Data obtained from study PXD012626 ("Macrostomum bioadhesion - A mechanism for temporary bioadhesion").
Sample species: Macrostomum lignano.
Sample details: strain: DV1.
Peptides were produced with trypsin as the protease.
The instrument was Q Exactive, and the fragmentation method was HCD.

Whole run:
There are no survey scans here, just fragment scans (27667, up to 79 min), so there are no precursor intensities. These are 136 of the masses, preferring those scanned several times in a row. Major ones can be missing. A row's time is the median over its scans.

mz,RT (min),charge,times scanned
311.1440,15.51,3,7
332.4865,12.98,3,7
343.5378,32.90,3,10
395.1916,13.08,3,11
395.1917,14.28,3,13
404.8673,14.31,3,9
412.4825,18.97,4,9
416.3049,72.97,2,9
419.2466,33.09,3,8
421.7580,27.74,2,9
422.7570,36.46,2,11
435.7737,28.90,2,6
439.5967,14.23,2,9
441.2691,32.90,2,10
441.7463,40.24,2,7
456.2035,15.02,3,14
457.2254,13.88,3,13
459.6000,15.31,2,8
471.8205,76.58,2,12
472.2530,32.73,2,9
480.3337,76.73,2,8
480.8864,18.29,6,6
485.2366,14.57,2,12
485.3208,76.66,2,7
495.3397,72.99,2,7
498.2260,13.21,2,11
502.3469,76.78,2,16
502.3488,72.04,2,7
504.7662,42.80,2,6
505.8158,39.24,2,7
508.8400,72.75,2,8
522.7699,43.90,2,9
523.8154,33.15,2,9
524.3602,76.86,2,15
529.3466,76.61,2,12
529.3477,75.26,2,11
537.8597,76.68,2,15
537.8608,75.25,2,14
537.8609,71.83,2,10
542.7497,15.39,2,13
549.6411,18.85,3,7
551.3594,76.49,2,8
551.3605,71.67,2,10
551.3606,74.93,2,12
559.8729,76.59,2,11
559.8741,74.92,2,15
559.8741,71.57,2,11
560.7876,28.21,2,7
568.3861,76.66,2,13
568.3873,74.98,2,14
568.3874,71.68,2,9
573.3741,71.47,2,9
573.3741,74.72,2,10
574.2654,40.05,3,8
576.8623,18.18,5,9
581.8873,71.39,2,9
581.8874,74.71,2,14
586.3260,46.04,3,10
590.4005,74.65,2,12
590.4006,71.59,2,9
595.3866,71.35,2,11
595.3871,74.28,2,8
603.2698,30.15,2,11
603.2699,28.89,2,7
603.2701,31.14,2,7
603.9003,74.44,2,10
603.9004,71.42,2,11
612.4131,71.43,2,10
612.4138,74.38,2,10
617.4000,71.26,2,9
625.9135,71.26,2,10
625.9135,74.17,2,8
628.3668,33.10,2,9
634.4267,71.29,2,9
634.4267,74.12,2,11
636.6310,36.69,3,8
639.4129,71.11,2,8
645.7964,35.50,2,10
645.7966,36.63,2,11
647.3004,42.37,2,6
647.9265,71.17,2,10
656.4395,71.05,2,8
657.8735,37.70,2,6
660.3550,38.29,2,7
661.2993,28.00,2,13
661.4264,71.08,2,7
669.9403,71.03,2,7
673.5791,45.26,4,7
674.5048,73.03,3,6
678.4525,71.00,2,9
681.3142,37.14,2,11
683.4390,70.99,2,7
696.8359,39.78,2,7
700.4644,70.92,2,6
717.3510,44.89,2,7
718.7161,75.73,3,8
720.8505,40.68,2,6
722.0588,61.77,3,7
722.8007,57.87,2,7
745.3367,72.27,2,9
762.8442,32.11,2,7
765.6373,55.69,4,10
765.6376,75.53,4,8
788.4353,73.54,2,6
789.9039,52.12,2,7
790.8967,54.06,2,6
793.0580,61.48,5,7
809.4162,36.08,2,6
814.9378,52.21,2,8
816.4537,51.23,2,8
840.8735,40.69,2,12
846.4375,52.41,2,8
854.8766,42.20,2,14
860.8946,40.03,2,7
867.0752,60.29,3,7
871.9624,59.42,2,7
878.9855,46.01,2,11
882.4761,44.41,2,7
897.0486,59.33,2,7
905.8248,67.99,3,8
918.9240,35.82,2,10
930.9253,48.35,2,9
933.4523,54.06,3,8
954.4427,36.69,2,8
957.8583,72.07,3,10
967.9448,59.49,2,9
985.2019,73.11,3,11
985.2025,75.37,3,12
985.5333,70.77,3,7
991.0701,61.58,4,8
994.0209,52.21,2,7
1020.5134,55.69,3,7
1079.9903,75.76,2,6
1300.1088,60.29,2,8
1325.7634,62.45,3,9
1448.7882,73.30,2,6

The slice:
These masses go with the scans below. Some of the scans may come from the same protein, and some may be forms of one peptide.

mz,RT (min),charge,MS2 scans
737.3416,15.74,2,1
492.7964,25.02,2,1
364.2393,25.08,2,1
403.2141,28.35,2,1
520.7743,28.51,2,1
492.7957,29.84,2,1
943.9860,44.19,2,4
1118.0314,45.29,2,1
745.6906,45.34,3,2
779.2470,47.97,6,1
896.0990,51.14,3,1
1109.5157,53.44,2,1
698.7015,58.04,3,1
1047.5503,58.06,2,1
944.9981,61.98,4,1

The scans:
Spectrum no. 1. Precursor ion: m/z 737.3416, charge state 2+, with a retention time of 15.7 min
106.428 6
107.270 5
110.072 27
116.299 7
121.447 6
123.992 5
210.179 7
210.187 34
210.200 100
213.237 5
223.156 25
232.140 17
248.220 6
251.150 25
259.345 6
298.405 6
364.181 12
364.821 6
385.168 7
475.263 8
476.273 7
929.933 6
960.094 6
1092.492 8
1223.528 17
Proposed peptide: HLMSQADTDKDGR
Chance of being right: 0.90
Source protein: Reticulocalbin-3 (A0A1I8GA22)
Identified fragments: 110.072 (imm. H), 223.156 (a2+), 232.140 (y2+), 251.150 (b2+), 364.181 (b3-H2O+), 475.263 (y4+), 1092.492 (y10+), 1223.528 (y11+)

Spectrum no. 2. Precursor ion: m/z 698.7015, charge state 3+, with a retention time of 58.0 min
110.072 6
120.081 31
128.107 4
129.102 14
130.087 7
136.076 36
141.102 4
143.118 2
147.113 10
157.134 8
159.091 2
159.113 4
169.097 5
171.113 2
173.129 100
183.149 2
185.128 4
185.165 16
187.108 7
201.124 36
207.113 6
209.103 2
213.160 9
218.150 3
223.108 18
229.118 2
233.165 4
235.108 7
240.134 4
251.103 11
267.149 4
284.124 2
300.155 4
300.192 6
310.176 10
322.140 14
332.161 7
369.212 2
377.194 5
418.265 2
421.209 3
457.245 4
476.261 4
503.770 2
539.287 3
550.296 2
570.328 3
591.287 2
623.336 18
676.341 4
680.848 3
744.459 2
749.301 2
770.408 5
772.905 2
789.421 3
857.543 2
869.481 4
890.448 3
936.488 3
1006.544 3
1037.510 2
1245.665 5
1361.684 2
Proposed peptide: SIVSYAIDPAAHVAELFYK
Chance of being right: 0.99
Source protein: Annexin (A0A1I8JGD2)
Identified fragments: 110.072 (imm. H), 120.081 (imm. F), 129.102 (y1-H2O+), 130.087 (y1-NH3+), 136.076 (imm. Y), 141.102 (internal PA-CO), 143.118 (internal VA-CO), 147.113 (y1+), 157.134 (internal AI-CO), 159.113 (internal VS-CO), 169.097 (internal PA), 171.113 (internal VA), 173.129 (a2+), 185.128 (internal AI), 185.165 (internal IV-CO), 187.108 (internal VS), 201.124 (b2+), 207.113 (internal YA-CO), 209.103 (internal AH), 213.160 (internal IV), 223.108 (internal SY-CO), 229.118 (internal ID), 235.108 (internal YA), 240.134 (internal PAA), 251.103 (internal SY), 284.124 (internal DPA), 300.155 (internal AID), 300.192 (b3+), 310.176 (y2+), 322.140 (internal SYA), 369.212 (b4-H2O+), 377.194 (y6-NH3++), 421.209 (internal VSYA), 457.245 (y3+), 476.261 (internal PAAHV), 503.770 (y8++), 539.287 (y9++), 570.328 (y4+), 623.336 (y11++), 680.848 (y12++), 770.408 (y6+), 772.905 (y14++), 869.481 (y7+), 1006.544 (y8+), 1245.665 (y11+)

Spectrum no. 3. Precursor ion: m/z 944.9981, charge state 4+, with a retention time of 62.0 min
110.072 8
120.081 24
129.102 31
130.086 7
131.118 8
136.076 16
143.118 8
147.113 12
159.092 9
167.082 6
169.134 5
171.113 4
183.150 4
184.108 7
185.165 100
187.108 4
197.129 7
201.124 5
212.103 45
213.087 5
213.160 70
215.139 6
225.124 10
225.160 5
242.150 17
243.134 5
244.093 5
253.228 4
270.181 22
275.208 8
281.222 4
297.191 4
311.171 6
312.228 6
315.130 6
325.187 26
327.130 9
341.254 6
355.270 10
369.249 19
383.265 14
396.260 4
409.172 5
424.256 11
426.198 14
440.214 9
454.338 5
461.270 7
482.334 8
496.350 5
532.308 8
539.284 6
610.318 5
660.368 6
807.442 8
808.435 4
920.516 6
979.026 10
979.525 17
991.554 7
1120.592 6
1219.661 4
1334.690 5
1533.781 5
Proposed peptide: VLVGILTANRDENPNVDPNLVAQDVEALFQAGEKK
Chance of being right: 0.99
Source protein: Annexin (A0A1I8JGD2)
Identified fragments: 120.081 (imm. F), 129.102 (y1-H2O+), 130.086 (y1-NH3+), 143.118 (internal GI-CO), 147.113 (y1+), 171.113 (internal GI), 184.108 (internal NP-CO), 185.165 (a2+), 197.129 (internal LT-H2O), 212.103 (internal NP), 213.087 (internal DP), 213.160 (b2+), 215.139 (internal LT), 244.093 (internal EN), 270.181 (internal LVG), 275.208 (y2+), 311.171 (internal PNV), 312.228 (b3+), 315.130 (internal AQD), 325.187 (internal PNL), 327.130 (internal DPN), 341.254 (a4+), 369.249 (b4+), 383.265 (internal LVGI), 424.256 (internal PNLV), 426.198 (internal PNVD), 440.214 (internal DPNL), 454.338 (a5+), 461.270 (y4+), 482.334 (b5+), 532.308 (y5+), 660.368 (y6+), 807.442 (y7+), 920.516 (y8+), 979.026 (y18++), 979.525 (y18++ 13C), 991.554 (y9+), 1120.592 (y10+), 1219.661 (y11+), 1334.690 (y12+), 1533.781 (y14+)

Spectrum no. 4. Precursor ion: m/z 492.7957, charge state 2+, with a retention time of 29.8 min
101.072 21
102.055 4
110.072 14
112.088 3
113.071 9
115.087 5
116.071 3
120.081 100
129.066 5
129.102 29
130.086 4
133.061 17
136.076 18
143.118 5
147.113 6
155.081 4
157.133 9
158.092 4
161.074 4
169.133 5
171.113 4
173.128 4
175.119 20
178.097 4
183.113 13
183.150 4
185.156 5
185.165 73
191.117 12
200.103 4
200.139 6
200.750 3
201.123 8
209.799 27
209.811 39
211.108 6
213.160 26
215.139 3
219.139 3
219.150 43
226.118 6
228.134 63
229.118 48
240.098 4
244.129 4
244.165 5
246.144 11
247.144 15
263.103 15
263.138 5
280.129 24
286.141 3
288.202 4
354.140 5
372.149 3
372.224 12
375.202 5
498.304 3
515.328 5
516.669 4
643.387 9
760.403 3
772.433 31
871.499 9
Proposed peptide: IVEQNLLR
Chance of being right: 0.95
Source protein: BPTI/Kunitz inhibitor domain-containing protein (A0A1I8GTI0)
Identified fragments: 101.072 (imm. Q), 102.055 (imm. E), 112.088 (imm. R-NH3), 158.092 (y1-NH3+), 175.119 (y1+), 185.165 (a2+), 213.160 (b2+), 288.202 (y2+), 354.140 (internal EQN-H2O), 372.149 (internal EQN), 498.304 (y4-NH3+), 515.328 (y4+), 643.387 (y5+), 772.433 (y6+), 871.499 (y7+)

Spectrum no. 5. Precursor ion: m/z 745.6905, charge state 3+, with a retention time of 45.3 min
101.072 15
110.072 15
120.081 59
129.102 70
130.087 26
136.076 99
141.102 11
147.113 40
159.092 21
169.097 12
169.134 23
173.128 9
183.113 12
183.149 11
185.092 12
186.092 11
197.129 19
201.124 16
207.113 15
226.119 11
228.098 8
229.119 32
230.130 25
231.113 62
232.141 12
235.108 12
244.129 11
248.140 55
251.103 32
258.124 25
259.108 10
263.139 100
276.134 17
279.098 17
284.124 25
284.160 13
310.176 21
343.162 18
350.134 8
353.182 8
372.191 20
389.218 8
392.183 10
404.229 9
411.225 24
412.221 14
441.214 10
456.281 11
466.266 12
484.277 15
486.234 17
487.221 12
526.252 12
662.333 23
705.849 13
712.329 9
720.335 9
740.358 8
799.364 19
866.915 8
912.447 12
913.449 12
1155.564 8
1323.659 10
Proposed peptide: QFLDYASSPADKLSWDTYK
Chance of being right: 0.99
Source protein: Reticulocalbin-3 (A0A1I8GA22)
Identified fragments: 101.072 (a1+), 120.081 (imm. F), 129.102 (y1-H2O+), 130.087 (y1-NH3+), 136.076 (imm. Y), 141.102 (internal PA-CO), 147.113 (y1+), 159.092 (imm. W), 169.097 (internal PA), 173.128 (internal LS-CO), 183.113 (internal LS-H2O), 185.092 (internal SP), 201.124 (internal LS), 207.113 (internal YA-CO), 229.119 (internal LD), 235.108 (internal YA), 244.129 (internal DK), 248.140 (a2+), 251.103 (internal DY-CO), 258.124 (b2-H2O+), 259.108 (b2-NH3+), 276.134 (b2+), 279.098 (internal DY), 284.124 (internal PAD), 310.176 (y2+), 343.162 (internal ASSP), 350.134 (internal DYA), 372.191 (b3-NH3+), 389.218 (b3+), 392.183 (internal LDY), 411.225 (y3+), 412.221 (internal PADK), 486.234 (b4-H2O+), 487.221 (b4-NH3+), 526.252 (y4+), 662.333 (y11++), 705.849 (y12++), 712.329 (y5+), 720.335 (b6-H2O+), 740.358 (y13-H2O++), 799.364 (y6+), 912.447 (y7+), 913.449 (y7+ 13C), 1155.564 (y9+), 1323.659 (y11+)

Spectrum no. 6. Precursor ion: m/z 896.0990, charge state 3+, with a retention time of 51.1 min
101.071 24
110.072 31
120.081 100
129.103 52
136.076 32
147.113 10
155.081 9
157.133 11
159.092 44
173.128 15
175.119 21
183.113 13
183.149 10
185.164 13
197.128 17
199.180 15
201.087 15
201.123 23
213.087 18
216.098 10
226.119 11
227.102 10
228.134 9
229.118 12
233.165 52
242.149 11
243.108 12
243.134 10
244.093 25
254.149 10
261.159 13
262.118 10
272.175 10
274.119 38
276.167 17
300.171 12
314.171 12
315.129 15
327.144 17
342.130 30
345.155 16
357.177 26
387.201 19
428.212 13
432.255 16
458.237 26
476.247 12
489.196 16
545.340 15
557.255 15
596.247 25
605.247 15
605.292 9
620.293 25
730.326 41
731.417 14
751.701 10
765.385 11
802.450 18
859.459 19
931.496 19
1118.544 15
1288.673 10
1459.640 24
Proposed peptide: LDQAEIASWIVPEDYNHVEAETR as its M+1 isotope
Chance of being right: 0.90
Source protein: Reticulocalbin-3 (A0A1I8GA22)
Identified fragments: 101.071 (imm. Q), 110.072 (imm. H), 136.076 (imm. Y), 159.092 (imm. W), 175.119 (y1+), 201.123 (a2+), 229.118 (b2+), 276.167 (y2+), 314.171 (internal AEI), 315.129 (internal DQA), 327.144 (internal ASW-H2O), 342.130 (internal PED), 345.155 (internal ASW), 357.177 (b3+), 387.201 (y3-H2O+), 428.212 (b4+), 458.237 (y4-H2O+), 476.247 (y4+), 557.255 (b5+), 605.292 (y5+), 730.326 (y12++), 1459.640 (y12+)

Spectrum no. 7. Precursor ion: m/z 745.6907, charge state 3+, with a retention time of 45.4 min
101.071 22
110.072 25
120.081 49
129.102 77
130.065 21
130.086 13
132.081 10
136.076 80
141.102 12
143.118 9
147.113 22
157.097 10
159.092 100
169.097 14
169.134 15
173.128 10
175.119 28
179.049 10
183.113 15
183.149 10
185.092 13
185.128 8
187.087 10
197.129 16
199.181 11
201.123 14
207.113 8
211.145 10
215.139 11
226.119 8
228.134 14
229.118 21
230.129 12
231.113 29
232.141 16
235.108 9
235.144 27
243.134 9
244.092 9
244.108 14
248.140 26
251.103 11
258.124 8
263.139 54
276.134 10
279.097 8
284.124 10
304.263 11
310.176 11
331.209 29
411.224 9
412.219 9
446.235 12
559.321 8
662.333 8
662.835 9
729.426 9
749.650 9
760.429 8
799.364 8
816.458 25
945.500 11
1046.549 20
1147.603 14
The same precursor as scan 5 and at about the same time. The peaks in common include that scan's b2+, y1+, y2+, y3+, y6+ and y11++.
Proposed peptide: QFLDYASSPADKLSWDTYK
Chance of being right: 0.90
Source protein: Reticulocalbin-3 (A0A1I8GA22)
Identified fragments: 101.071 (a1+), 120.081 (imm. F), 129.102 (y1-H2O+), 130.086 (y1-NH3+), 136.076 (imm. Y), 147.113 (y1+), 159.092 (imm. W), 248.140 (a2+), 258.124 (b2-H2O+), 276.134 (b2+), 284.124 (internal PAD), 310.176 (y2+), 411.224 (y3+), 412.219 (internal PADK), 662.333 (y11++), 662.835 (y11++ 13C), 799.364 (y6+)
Probably mixed in: VGWTTESGLLDVGR, 2+, precursor 745.39. Ions: 157.097 (b2+), 175.119 (y1+), 232.141 (y2+), 331.209 (y3+), 446.235 (y4+), 559.321 (y5+), 729.426 (y7+), 816.458 (y8+), 945.500 (y9+), 1046.549 (y10+), 1147.603 (y11+)

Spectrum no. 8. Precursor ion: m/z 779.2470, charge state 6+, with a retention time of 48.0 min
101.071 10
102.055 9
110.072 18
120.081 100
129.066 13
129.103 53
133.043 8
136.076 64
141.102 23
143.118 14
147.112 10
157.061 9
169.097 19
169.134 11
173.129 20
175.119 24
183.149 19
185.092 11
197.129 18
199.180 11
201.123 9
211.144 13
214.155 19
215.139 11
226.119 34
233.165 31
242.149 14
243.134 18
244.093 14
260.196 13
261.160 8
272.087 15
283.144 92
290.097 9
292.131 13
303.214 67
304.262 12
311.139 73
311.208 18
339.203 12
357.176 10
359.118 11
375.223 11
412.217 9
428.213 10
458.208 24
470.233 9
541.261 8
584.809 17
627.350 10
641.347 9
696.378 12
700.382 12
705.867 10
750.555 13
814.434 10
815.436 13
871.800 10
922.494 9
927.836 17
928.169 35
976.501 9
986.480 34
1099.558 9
Proposed peptide: no peptide assigned

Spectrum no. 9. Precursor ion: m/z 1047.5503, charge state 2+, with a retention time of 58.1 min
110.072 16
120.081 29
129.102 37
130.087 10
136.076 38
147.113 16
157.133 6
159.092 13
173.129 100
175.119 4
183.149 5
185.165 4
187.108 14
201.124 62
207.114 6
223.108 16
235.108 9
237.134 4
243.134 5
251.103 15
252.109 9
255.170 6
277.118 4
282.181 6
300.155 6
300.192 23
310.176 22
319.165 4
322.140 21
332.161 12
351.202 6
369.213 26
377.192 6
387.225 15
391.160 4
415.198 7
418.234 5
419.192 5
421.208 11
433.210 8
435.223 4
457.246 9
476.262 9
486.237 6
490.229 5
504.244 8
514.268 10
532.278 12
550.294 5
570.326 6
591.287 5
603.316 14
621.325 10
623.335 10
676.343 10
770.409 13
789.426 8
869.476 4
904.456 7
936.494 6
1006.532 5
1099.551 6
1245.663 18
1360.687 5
The same neutral mass as scan 2, in a different charge state and at about the same time. Recurring here: scan 2's y2+, y3+, y4+, y6+, y7+, y8+, y11+ and y11++.
Proposed peptide: SIVSYAIDPAAHVAELFYK
Chance of being right: 0.99
Source protein: Annexin (A0A1I8JGD2)
Identified fragments: 110.072 (imm. H), 120.081 (imm. F), 129.102 (y1-H2O+), 130.087 (y1-NH3+), 136.076 (imm. Y), 147.113 (y1+), 173.129 (a2+), 187.108 (internal VS), 201.124 (b2+), 207.114 (internal YA-CO), 223.108 (internal SY-CO), 235.108 (internal YA), 237.134 (internal HV), 243.134 (internal EL), 251.103 (internal SY), 282.181 (b3-H2O+), 300.155 (internal AID), 300.192 (b3+), 310.176 (y2+), 322.140 (internal SYA), 369.213 (b4-H2O+), 377.192 (internal PAAH), 387.225 (b4+), 421.208 (internal VSYA), 435.223 (internal SYAI), 457.246 (y3+), 476.262 (internal PAAHV), 532.278 (b5-H2O+), 570.326 (y4+), 603.316 (b6-H2O+), 621.325 (b6+), 623.335 (y11++), 770.409 (y6+), 869.476 (y7+), 1006.532 (y8+), 1245.663 (y11+), 1360.687 (y12+)

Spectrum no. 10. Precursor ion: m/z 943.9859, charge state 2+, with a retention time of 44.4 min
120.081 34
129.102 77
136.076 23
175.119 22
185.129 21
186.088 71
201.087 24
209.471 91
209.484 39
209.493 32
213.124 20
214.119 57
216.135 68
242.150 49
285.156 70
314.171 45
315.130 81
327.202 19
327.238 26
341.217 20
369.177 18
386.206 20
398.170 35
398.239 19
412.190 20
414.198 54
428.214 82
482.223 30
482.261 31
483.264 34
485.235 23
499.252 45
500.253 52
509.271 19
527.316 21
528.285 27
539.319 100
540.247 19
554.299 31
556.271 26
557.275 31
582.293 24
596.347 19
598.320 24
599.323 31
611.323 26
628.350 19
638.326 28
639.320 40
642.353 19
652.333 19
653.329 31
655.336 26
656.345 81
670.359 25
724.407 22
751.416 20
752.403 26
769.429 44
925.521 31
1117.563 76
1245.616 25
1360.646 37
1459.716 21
Proposed peptide: (ac)-AVSKVDQPFNALAEAER
Chance of being right: 0.90
Source protein: Annexin (A0A1I8JGD2)
Identified fragments: 120.081 (imm. F), 175.119 (y1+), 185.129 (a2+), 213.124 (b2+), 314.171 (internal LAE), 428.214 (y8-H2O++), 499.252 (b9-NH3++), 527.316 (b5+), 556.271 (b10-NH3++), 557.275 (y5-H2O+), 642.353 (b6+), 670.359 (y6-H2O+), 752.403 (b7-H2O+), 1117.563 (y10+), 1245.616 (y11+), 1360.646 (y12+), 1459.716 (y13+)

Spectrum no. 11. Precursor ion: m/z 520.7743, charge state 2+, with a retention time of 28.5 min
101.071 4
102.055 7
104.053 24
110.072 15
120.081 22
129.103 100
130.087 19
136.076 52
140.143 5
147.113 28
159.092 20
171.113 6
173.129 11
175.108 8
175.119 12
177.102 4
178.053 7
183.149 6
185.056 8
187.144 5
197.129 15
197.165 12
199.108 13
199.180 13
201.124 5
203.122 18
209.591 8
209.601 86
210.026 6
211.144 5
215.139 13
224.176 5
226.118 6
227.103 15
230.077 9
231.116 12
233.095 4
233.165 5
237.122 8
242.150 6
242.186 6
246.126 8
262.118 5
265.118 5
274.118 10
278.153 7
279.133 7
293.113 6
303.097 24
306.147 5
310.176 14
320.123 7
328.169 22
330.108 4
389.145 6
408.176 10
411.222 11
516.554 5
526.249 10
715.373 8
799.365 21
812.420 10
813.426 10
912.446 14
Relative to scan 5, the neutral mass is about 1194.52 Da lighter. Shared peaks include that scan's y1+, y2+, y3+, y4+, y6+ and y7+.
Proposed peptide: KLSWDTYK
Chance of being right: 0.99
Source protein: Reticulocalbin-3 (A0A1I8GA22)
Identified fragments: 129.103 (y1-H2O+), 130.087 (y1-NH3+), 136.076 (imm. Y), 147.113 (y1+), 159.092 (imm. W), 224.176 (b2-H2O+), 242.186 (b2+), 310.176 (y2+), 389.145 (internal SWD), 411.222 (y3+), 526.249 (y4+), 799.365 (y6+), 912.446 (y7+)

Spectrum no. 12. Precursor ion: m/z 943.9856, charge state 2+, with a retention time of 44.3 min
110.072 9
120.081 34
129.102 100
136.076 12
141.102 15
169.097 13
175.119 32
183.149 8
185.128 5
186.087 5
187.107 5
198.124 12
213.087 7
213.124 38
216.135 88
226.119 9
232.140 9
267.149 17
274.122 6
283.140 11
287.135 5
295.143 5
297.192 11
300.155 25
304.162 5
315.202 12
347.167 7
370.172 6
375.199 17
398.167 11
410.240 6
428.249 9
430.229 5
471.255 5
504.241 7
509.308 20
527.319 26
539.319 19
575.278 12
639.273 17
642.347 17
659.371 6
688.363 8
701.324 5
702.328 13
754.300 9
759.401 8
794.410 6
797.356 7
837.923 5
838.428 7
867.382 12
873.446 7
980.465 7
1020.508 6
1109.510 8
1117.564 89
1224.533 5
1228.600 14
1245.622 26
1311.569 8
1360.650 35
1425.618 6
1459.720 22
Same precursor as scan 10 and at about the same time. Shared peaks include scan 10's b2+, b5+, b6+, y1+, y10+, y11+, y12+ and y13+.
Proposed peptide: (ac)-AVSKVDQPFNALAEAER
Chance of being right: 0.99
Source protein: Annexin (A0A1I8JGD2)
Identified fragments: 120.081 (imm. F), 169.097 (internal VS-H2O), 175.119 (y1+), 185.128 (a2+), 186.087 (internal NA), 187.107 (internal VS), 198.124 (internal QP-CO), 213.124 (b2+), 216.135 (internal SK), 226.119 (internal QP), 287.135 (y2-NH3+), 297.192 (internal VSK-H2O), 300.155 (b3+), 304.162 (y2+), 315.202 (internal VSK), 375.199 (y3+), 410.240 (b4-H2O+), 428.249 (b4+), 430.229 (internal SKVD), 471.255 (internal KVDQ), 504.241 (y4+), 509.308 (b5-H2O+), 527.319 (b5+), 575.278 (y5+), 642.347 (b6+), 688.363 (y6+), 759.401 (y7+), 794.410 (y14++), 837.923 (y15++), 838.428 (y15++ 13C), 873.446 (y8+), 1020.508 (y9+), 1117.564 (y10+), 1228.600 (y11-NH3+), 1245.622 (y11+), 1360.650 (y12+), 1459.720 (y13+)

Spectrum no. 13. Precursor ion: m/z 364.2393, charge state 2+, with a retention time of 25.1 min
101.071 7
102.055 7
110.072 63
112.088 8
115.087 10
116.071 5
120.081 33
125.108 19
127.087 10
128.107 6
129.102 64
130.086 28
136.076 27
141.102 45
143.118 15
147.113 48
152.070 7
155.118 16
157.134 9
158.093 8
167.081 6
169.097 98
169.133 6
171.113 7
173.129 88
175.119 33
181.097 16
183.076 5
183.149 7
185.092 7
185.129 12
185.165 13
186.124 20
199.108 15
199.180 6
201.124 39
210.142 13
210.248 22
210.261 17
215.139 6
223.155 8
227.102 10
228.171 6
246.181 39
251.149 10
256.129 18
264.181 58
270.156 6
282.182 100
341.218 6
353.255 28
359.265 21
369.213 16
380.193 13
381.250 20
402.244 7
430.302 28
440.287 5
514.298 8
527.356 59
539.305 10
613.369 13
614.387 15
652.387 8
Proposed peptide: LSPALVK
Chance of being right: 0.99
Source protein: MPN domain-containing protein (BOX15_Mlig026483g6, A0A267GJ35)
Identified fragments: 129.102 (y1-H2O+), 130.086 (y1-NH3+), 147.113 (y1+), 173.129 (a2+), 201.124 (b2+), 228.171 (y2-H2O+), 246.181 (y2+), 256.129 (internal SPA), 264.181 (y5++), 282.182 (internal PAL), 341.218 (a4+), 359.265 (y3+), 369.213 (b4+), 381.250 (internal PALV), 430.302 (y4+), 527.356 (y5+), 614.387 (y6+)

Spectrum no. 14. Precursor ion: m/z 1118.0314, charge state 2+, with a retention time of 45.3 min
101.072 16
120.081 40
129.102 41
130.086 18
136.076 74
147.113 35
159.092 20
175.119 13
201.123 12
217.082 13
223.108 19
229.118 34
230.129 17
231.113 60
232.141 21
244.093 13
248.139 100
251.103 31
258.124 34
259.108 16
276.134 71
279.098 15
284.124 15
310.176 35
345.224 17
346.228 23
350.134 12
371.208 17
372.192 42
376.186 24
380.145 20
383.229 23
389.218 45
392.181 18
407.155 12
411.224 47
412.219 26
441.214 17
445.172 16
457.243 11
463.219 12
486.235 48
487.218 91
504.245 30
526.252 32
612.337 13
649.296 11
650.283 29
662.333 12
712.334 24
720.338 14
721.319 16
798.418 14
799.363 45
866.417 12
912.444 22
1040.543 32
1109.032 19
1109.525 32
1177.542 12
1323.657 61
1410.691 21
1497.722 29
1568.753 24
The same neutral mass as scan 5, at another charge and at about the same time. Recurring here: that scan's y2+, y3+, y4+, y5+, y6+, y7+, y11+ and y11++.
Proposed peptide: QFLDYASSPADKLSWDTYK
Chance of being right: 0.99
Source protein: Reticulocalbin-3 (A0A1I8GA22)
Identified fragments: 101.072 (a1+), 120.081 (imm. F), 129.102 (y1-H2O+), 130.086 (y1-NH3+), 136.076 (imm. Y), 147.113 (y1+), 159.092 (imm. W), 201.123 (internal LS), 217.082 (internal DT), 229.118 (internal LD), 248.139 (a2+), 251.103 (internal DY-CO), 258.124 (b2-H2O+), 259.108 (b2-NH3+), 276.134 (b2+), 279.098 (internal DY), 284.124 (internal PAD), 310.176 (y2+), 350.134 (internal DYA), 371.208 (b3-H2O+), 372.192 (b3-NH3+), 376.186 (internal FLD), 380.145 (internal DTY), 389.218 (b3+), 392.181 (internal LDY), 411.224 (y3+), 412.219 (internal PADK), 463.219 (internal LDYA), 486.235 (b4-H2O+), 487.218 (b4-NH3+), 504.245 (b4+), 526.252 (y4+), 612.337 (internal PADKLS), 649.296 (b5-H2O+), 650.283 (b5-NH3+), 662.333 (y11++), 712.334 (y5+), 720.338 (b6-H2O+), 721.319 (b6-NH3+), 799.363 (y6+), 866.417 (y15++), 912.444 (y7+), 1040.543 (y8+), 1109.032 (precursor-H2O++), 1109.525 (precursor-NH3++), 1323.657 (y11+), 1410.691 (y12+), 1497.722 (y13+), 1568.753 (y14+)

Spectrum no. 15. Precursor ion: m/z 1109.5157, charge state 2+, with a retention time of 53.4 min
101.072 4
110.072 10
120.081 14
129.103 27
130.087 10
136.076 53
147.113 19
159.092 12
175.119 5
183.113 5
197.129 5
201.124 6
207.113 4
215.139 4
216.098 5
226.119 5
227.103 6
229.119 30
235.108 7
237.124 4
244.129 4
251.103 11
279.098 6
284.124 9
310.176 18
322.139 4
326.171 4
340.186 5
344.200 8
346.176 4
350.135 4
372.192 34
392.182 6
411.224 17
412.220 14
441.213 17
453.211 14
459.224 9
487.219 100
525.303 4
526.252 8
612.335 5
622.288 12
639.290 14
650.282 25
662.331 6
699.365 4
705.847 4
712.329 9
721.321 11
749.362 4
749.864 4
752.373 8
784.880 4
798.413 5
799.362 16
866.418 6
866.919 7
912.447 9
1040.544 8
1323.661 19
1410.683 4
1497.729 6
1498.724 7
Compared with scan 14, the neutral mass is about 17.03 Da lighter. The peaks in common include scan 14's y6+, y7+, y8+, y11+, y11++, y12+, y13+ and y15++. Shifted by that mass: that scan's b3+ to 372.192, b4+ to 487.219.
Proposed peptide: (pyro)-QFLDYASSPADKLSWDTYK
Chance of being right: 0.99
Source protein: Reticulocalbin-3 (A0A1I8GA22)
Identified fragments: 101.072 (imm. Q), 120.081 (imm. F), 129.103 (y1-H2O+), 130.087 (y1-NH3+), 136.076 (imm. Y), 147.113 (y1+), 159.092 (imm. W), 183.113 (internal LS-H2O), 201.124 (internal LS), 207.113 (internal YA-CO), 229.119 (internal LD), 235.108 (internal YA), 244.129 (internal DK), 251.103 (internal DY-CO), 279.098 (internal DY), 284.124 (internal PAD), 310.176 (y2+), 322.139 (internal YAS), 344.200 (a3+), 350.135 (internal DYA), 372.192 (b3+), 392.182 (internal LDY), 411.224 (y3+), 412.220 (internal PADK), 459.224 (a4+), 487.219 (b4+), 525.303 (internal PADKL), 526.252 (y4+), 612.335 (internal PADKLS), 622.288 (a5+), 650.282 (b5+), 662.331 (y11++), 705.847 (y12++), 712.329 (y5+), 721.321 (b6+), 749.362 (y13++), 749.864 (y13++ 13C), 784.880 (y14++), 799.362 (y6+), 866.418 (y15++), 866.919 (y15++ 13C), 912.447 (y7+), 1040.544 (y8+), 1323.661 (y11+), 1410.683 (y12+), 1497.729 (y13+), 1498.724 (y13+ 13C)

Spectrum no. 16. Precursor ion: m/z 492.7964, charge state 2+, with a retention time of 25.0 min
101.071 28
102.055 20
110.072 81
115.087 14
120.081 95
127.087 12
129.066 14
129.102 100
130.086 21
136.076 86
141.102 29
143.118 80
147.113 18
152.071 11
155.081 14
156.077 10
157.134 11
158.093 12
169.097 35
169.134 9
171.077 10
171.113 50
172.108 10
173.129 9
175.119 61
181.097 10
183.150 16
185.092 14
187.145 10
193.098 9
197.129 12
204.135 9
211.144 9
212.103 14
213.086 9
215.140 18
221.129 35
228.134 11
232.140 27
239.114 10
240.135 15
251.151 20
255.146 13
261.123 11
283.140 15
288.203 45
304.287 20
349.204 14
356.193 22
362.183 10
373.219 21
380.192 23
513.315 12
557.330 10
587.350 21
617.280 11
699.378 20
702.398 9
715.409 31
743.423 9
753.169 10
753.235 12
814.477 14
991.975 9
Proposed peptide: VAVQTLPTR
Chance of being right: 0.99
Source protein: Protein dpy-30 homolog (BOX15_Mlig033384g1, A0A267GLA9)
Identified fragments: 101.071 (imm. Q), 143.118 (a2+), 158.093 (y1-NH3+), 171.113 (b2+), 175.119 (y1+), 349.204 (y6-H2O++), 356.193 (y3-NH3+), 373.219 (y3+), 587.350 (y5+), 715.409 (y6+), 814.477 (y7+)

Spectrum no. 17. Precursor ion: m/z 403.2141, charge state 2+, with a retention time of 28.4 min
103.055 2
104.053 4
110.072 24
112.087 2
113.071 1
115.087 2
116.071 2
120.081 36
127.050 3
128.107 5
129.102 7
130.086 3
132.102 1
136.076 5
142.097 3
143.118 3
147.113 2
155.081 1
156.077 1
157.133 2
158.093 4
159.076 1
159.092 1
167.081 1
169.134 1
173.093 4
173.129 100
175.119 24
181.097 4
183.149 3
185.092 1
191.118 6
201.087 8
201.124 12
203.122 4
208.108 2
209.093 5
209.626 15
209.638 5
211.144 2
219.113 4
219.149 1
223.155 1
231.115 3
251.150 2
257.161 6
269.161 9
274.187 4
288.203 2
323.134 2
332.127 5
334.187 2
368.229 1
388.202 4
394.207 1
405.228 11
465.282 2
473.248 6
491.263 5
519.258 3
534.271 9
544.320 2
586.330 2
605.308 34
Proposed peptide: SLAEMVR
Chance of being right: 0.85
Alternative assignments: another sequence or form [0.15]
Source protein: Annexin (A0A1I8JGD2)
Identified fragments: 104.053 (imm. M), 112.087 (imm. R-NH3), 158.093 (y1-NH3+), 173.093 (internal AE-CO), 173.129 (a2+), 175.119 (y1+), 201.087 (internal AE), 201.124 (b2+), 203.122 (internal MV-CO), 231.115 (internal MV), 257.161 (y2-NH3+), 274.187 (y2+), 332.127 (internal AEM), 388.202 (y3-NH3+), 394.207 (precursor-H2O++), 405.228 (y3+), 534.271 (y4+), 605.308 (y5+)

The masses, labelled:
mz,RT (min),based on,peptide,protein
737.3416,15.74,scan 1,HLMSQADTDKDGR,Reticulocalbin-3 (A0A1I8GA22)
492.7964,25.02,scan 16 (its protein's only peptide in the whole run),VAVQTLPTR,Protein dpy-30 homolog (A0A267GLA9) (rests on one peptide)
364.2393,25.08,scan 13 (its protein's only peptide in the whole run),LSPALVK,MPN domain-containing protein (A0A267GJ35) (rests on one peptide)
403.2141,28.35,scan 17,SLAEMVR,Annexin (A0A1I8JGD2)
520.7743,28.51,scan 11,KLSWDTYK,Reticulocalbin-3 (A0A1I8GA22)
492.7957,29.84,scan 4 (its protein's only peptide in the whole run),IVEQNLLR,BPTI/Kunitz inhibitor domain-containing protein (A0A1I8GTI0) (rests on one peptide)
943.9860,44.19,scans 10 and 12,(ac)-AVSKVDQPFNALAEAER,Annexin (A0A1I8JGD2)
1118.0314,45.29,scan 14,QFLDYASSPADKLSWDTYK,Reticulocalbin-3 (A0A1I8GA22)
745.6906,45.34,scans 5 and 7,QFLDYASSPADKLSWDTYK,Reticulocalbin-3 (A0A1I8GA22)
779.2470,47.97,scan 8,not assigned,-
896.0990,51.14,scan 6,LDQAEIASWIVPEDYNHVEAETR as its M+1 isotope,Reticulocalbin-3 (A0A1I8GA22)
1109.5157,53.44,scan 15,(pyro)-QFLDYASSPADKLSWDTYK,Reticulocalbin-3 (A0A1I8GA22)
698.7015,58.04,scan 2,SIVSYAIDPAAHVAELFYK,Annexin (A0A1I8JGD2)
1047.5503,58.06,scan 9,SIVSYAIDPAAHVAELFYK,Annexin (A0A1I8JGD2)
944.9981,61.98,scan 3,VLVGILTANRDENPNVDPNLVAQDVEALFQAGEKK,Annexin (A0A1I8JGD2)

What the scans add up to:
- Scans 1, 5, 6, 7, 11, 14 and 15: 4 peptides of Reticulocalbin-3 (A0A1I8GA22). These scans cover residues 134-152 and 264-299 of its 330 residues.
- Scans 2, 3, 9, 10, 12 and 17: 4 peptides of Annexin (A0A1I8JGD2). These scans cover residues 2-18, 147-181, 234-252 and 290-296 of its 314 residues.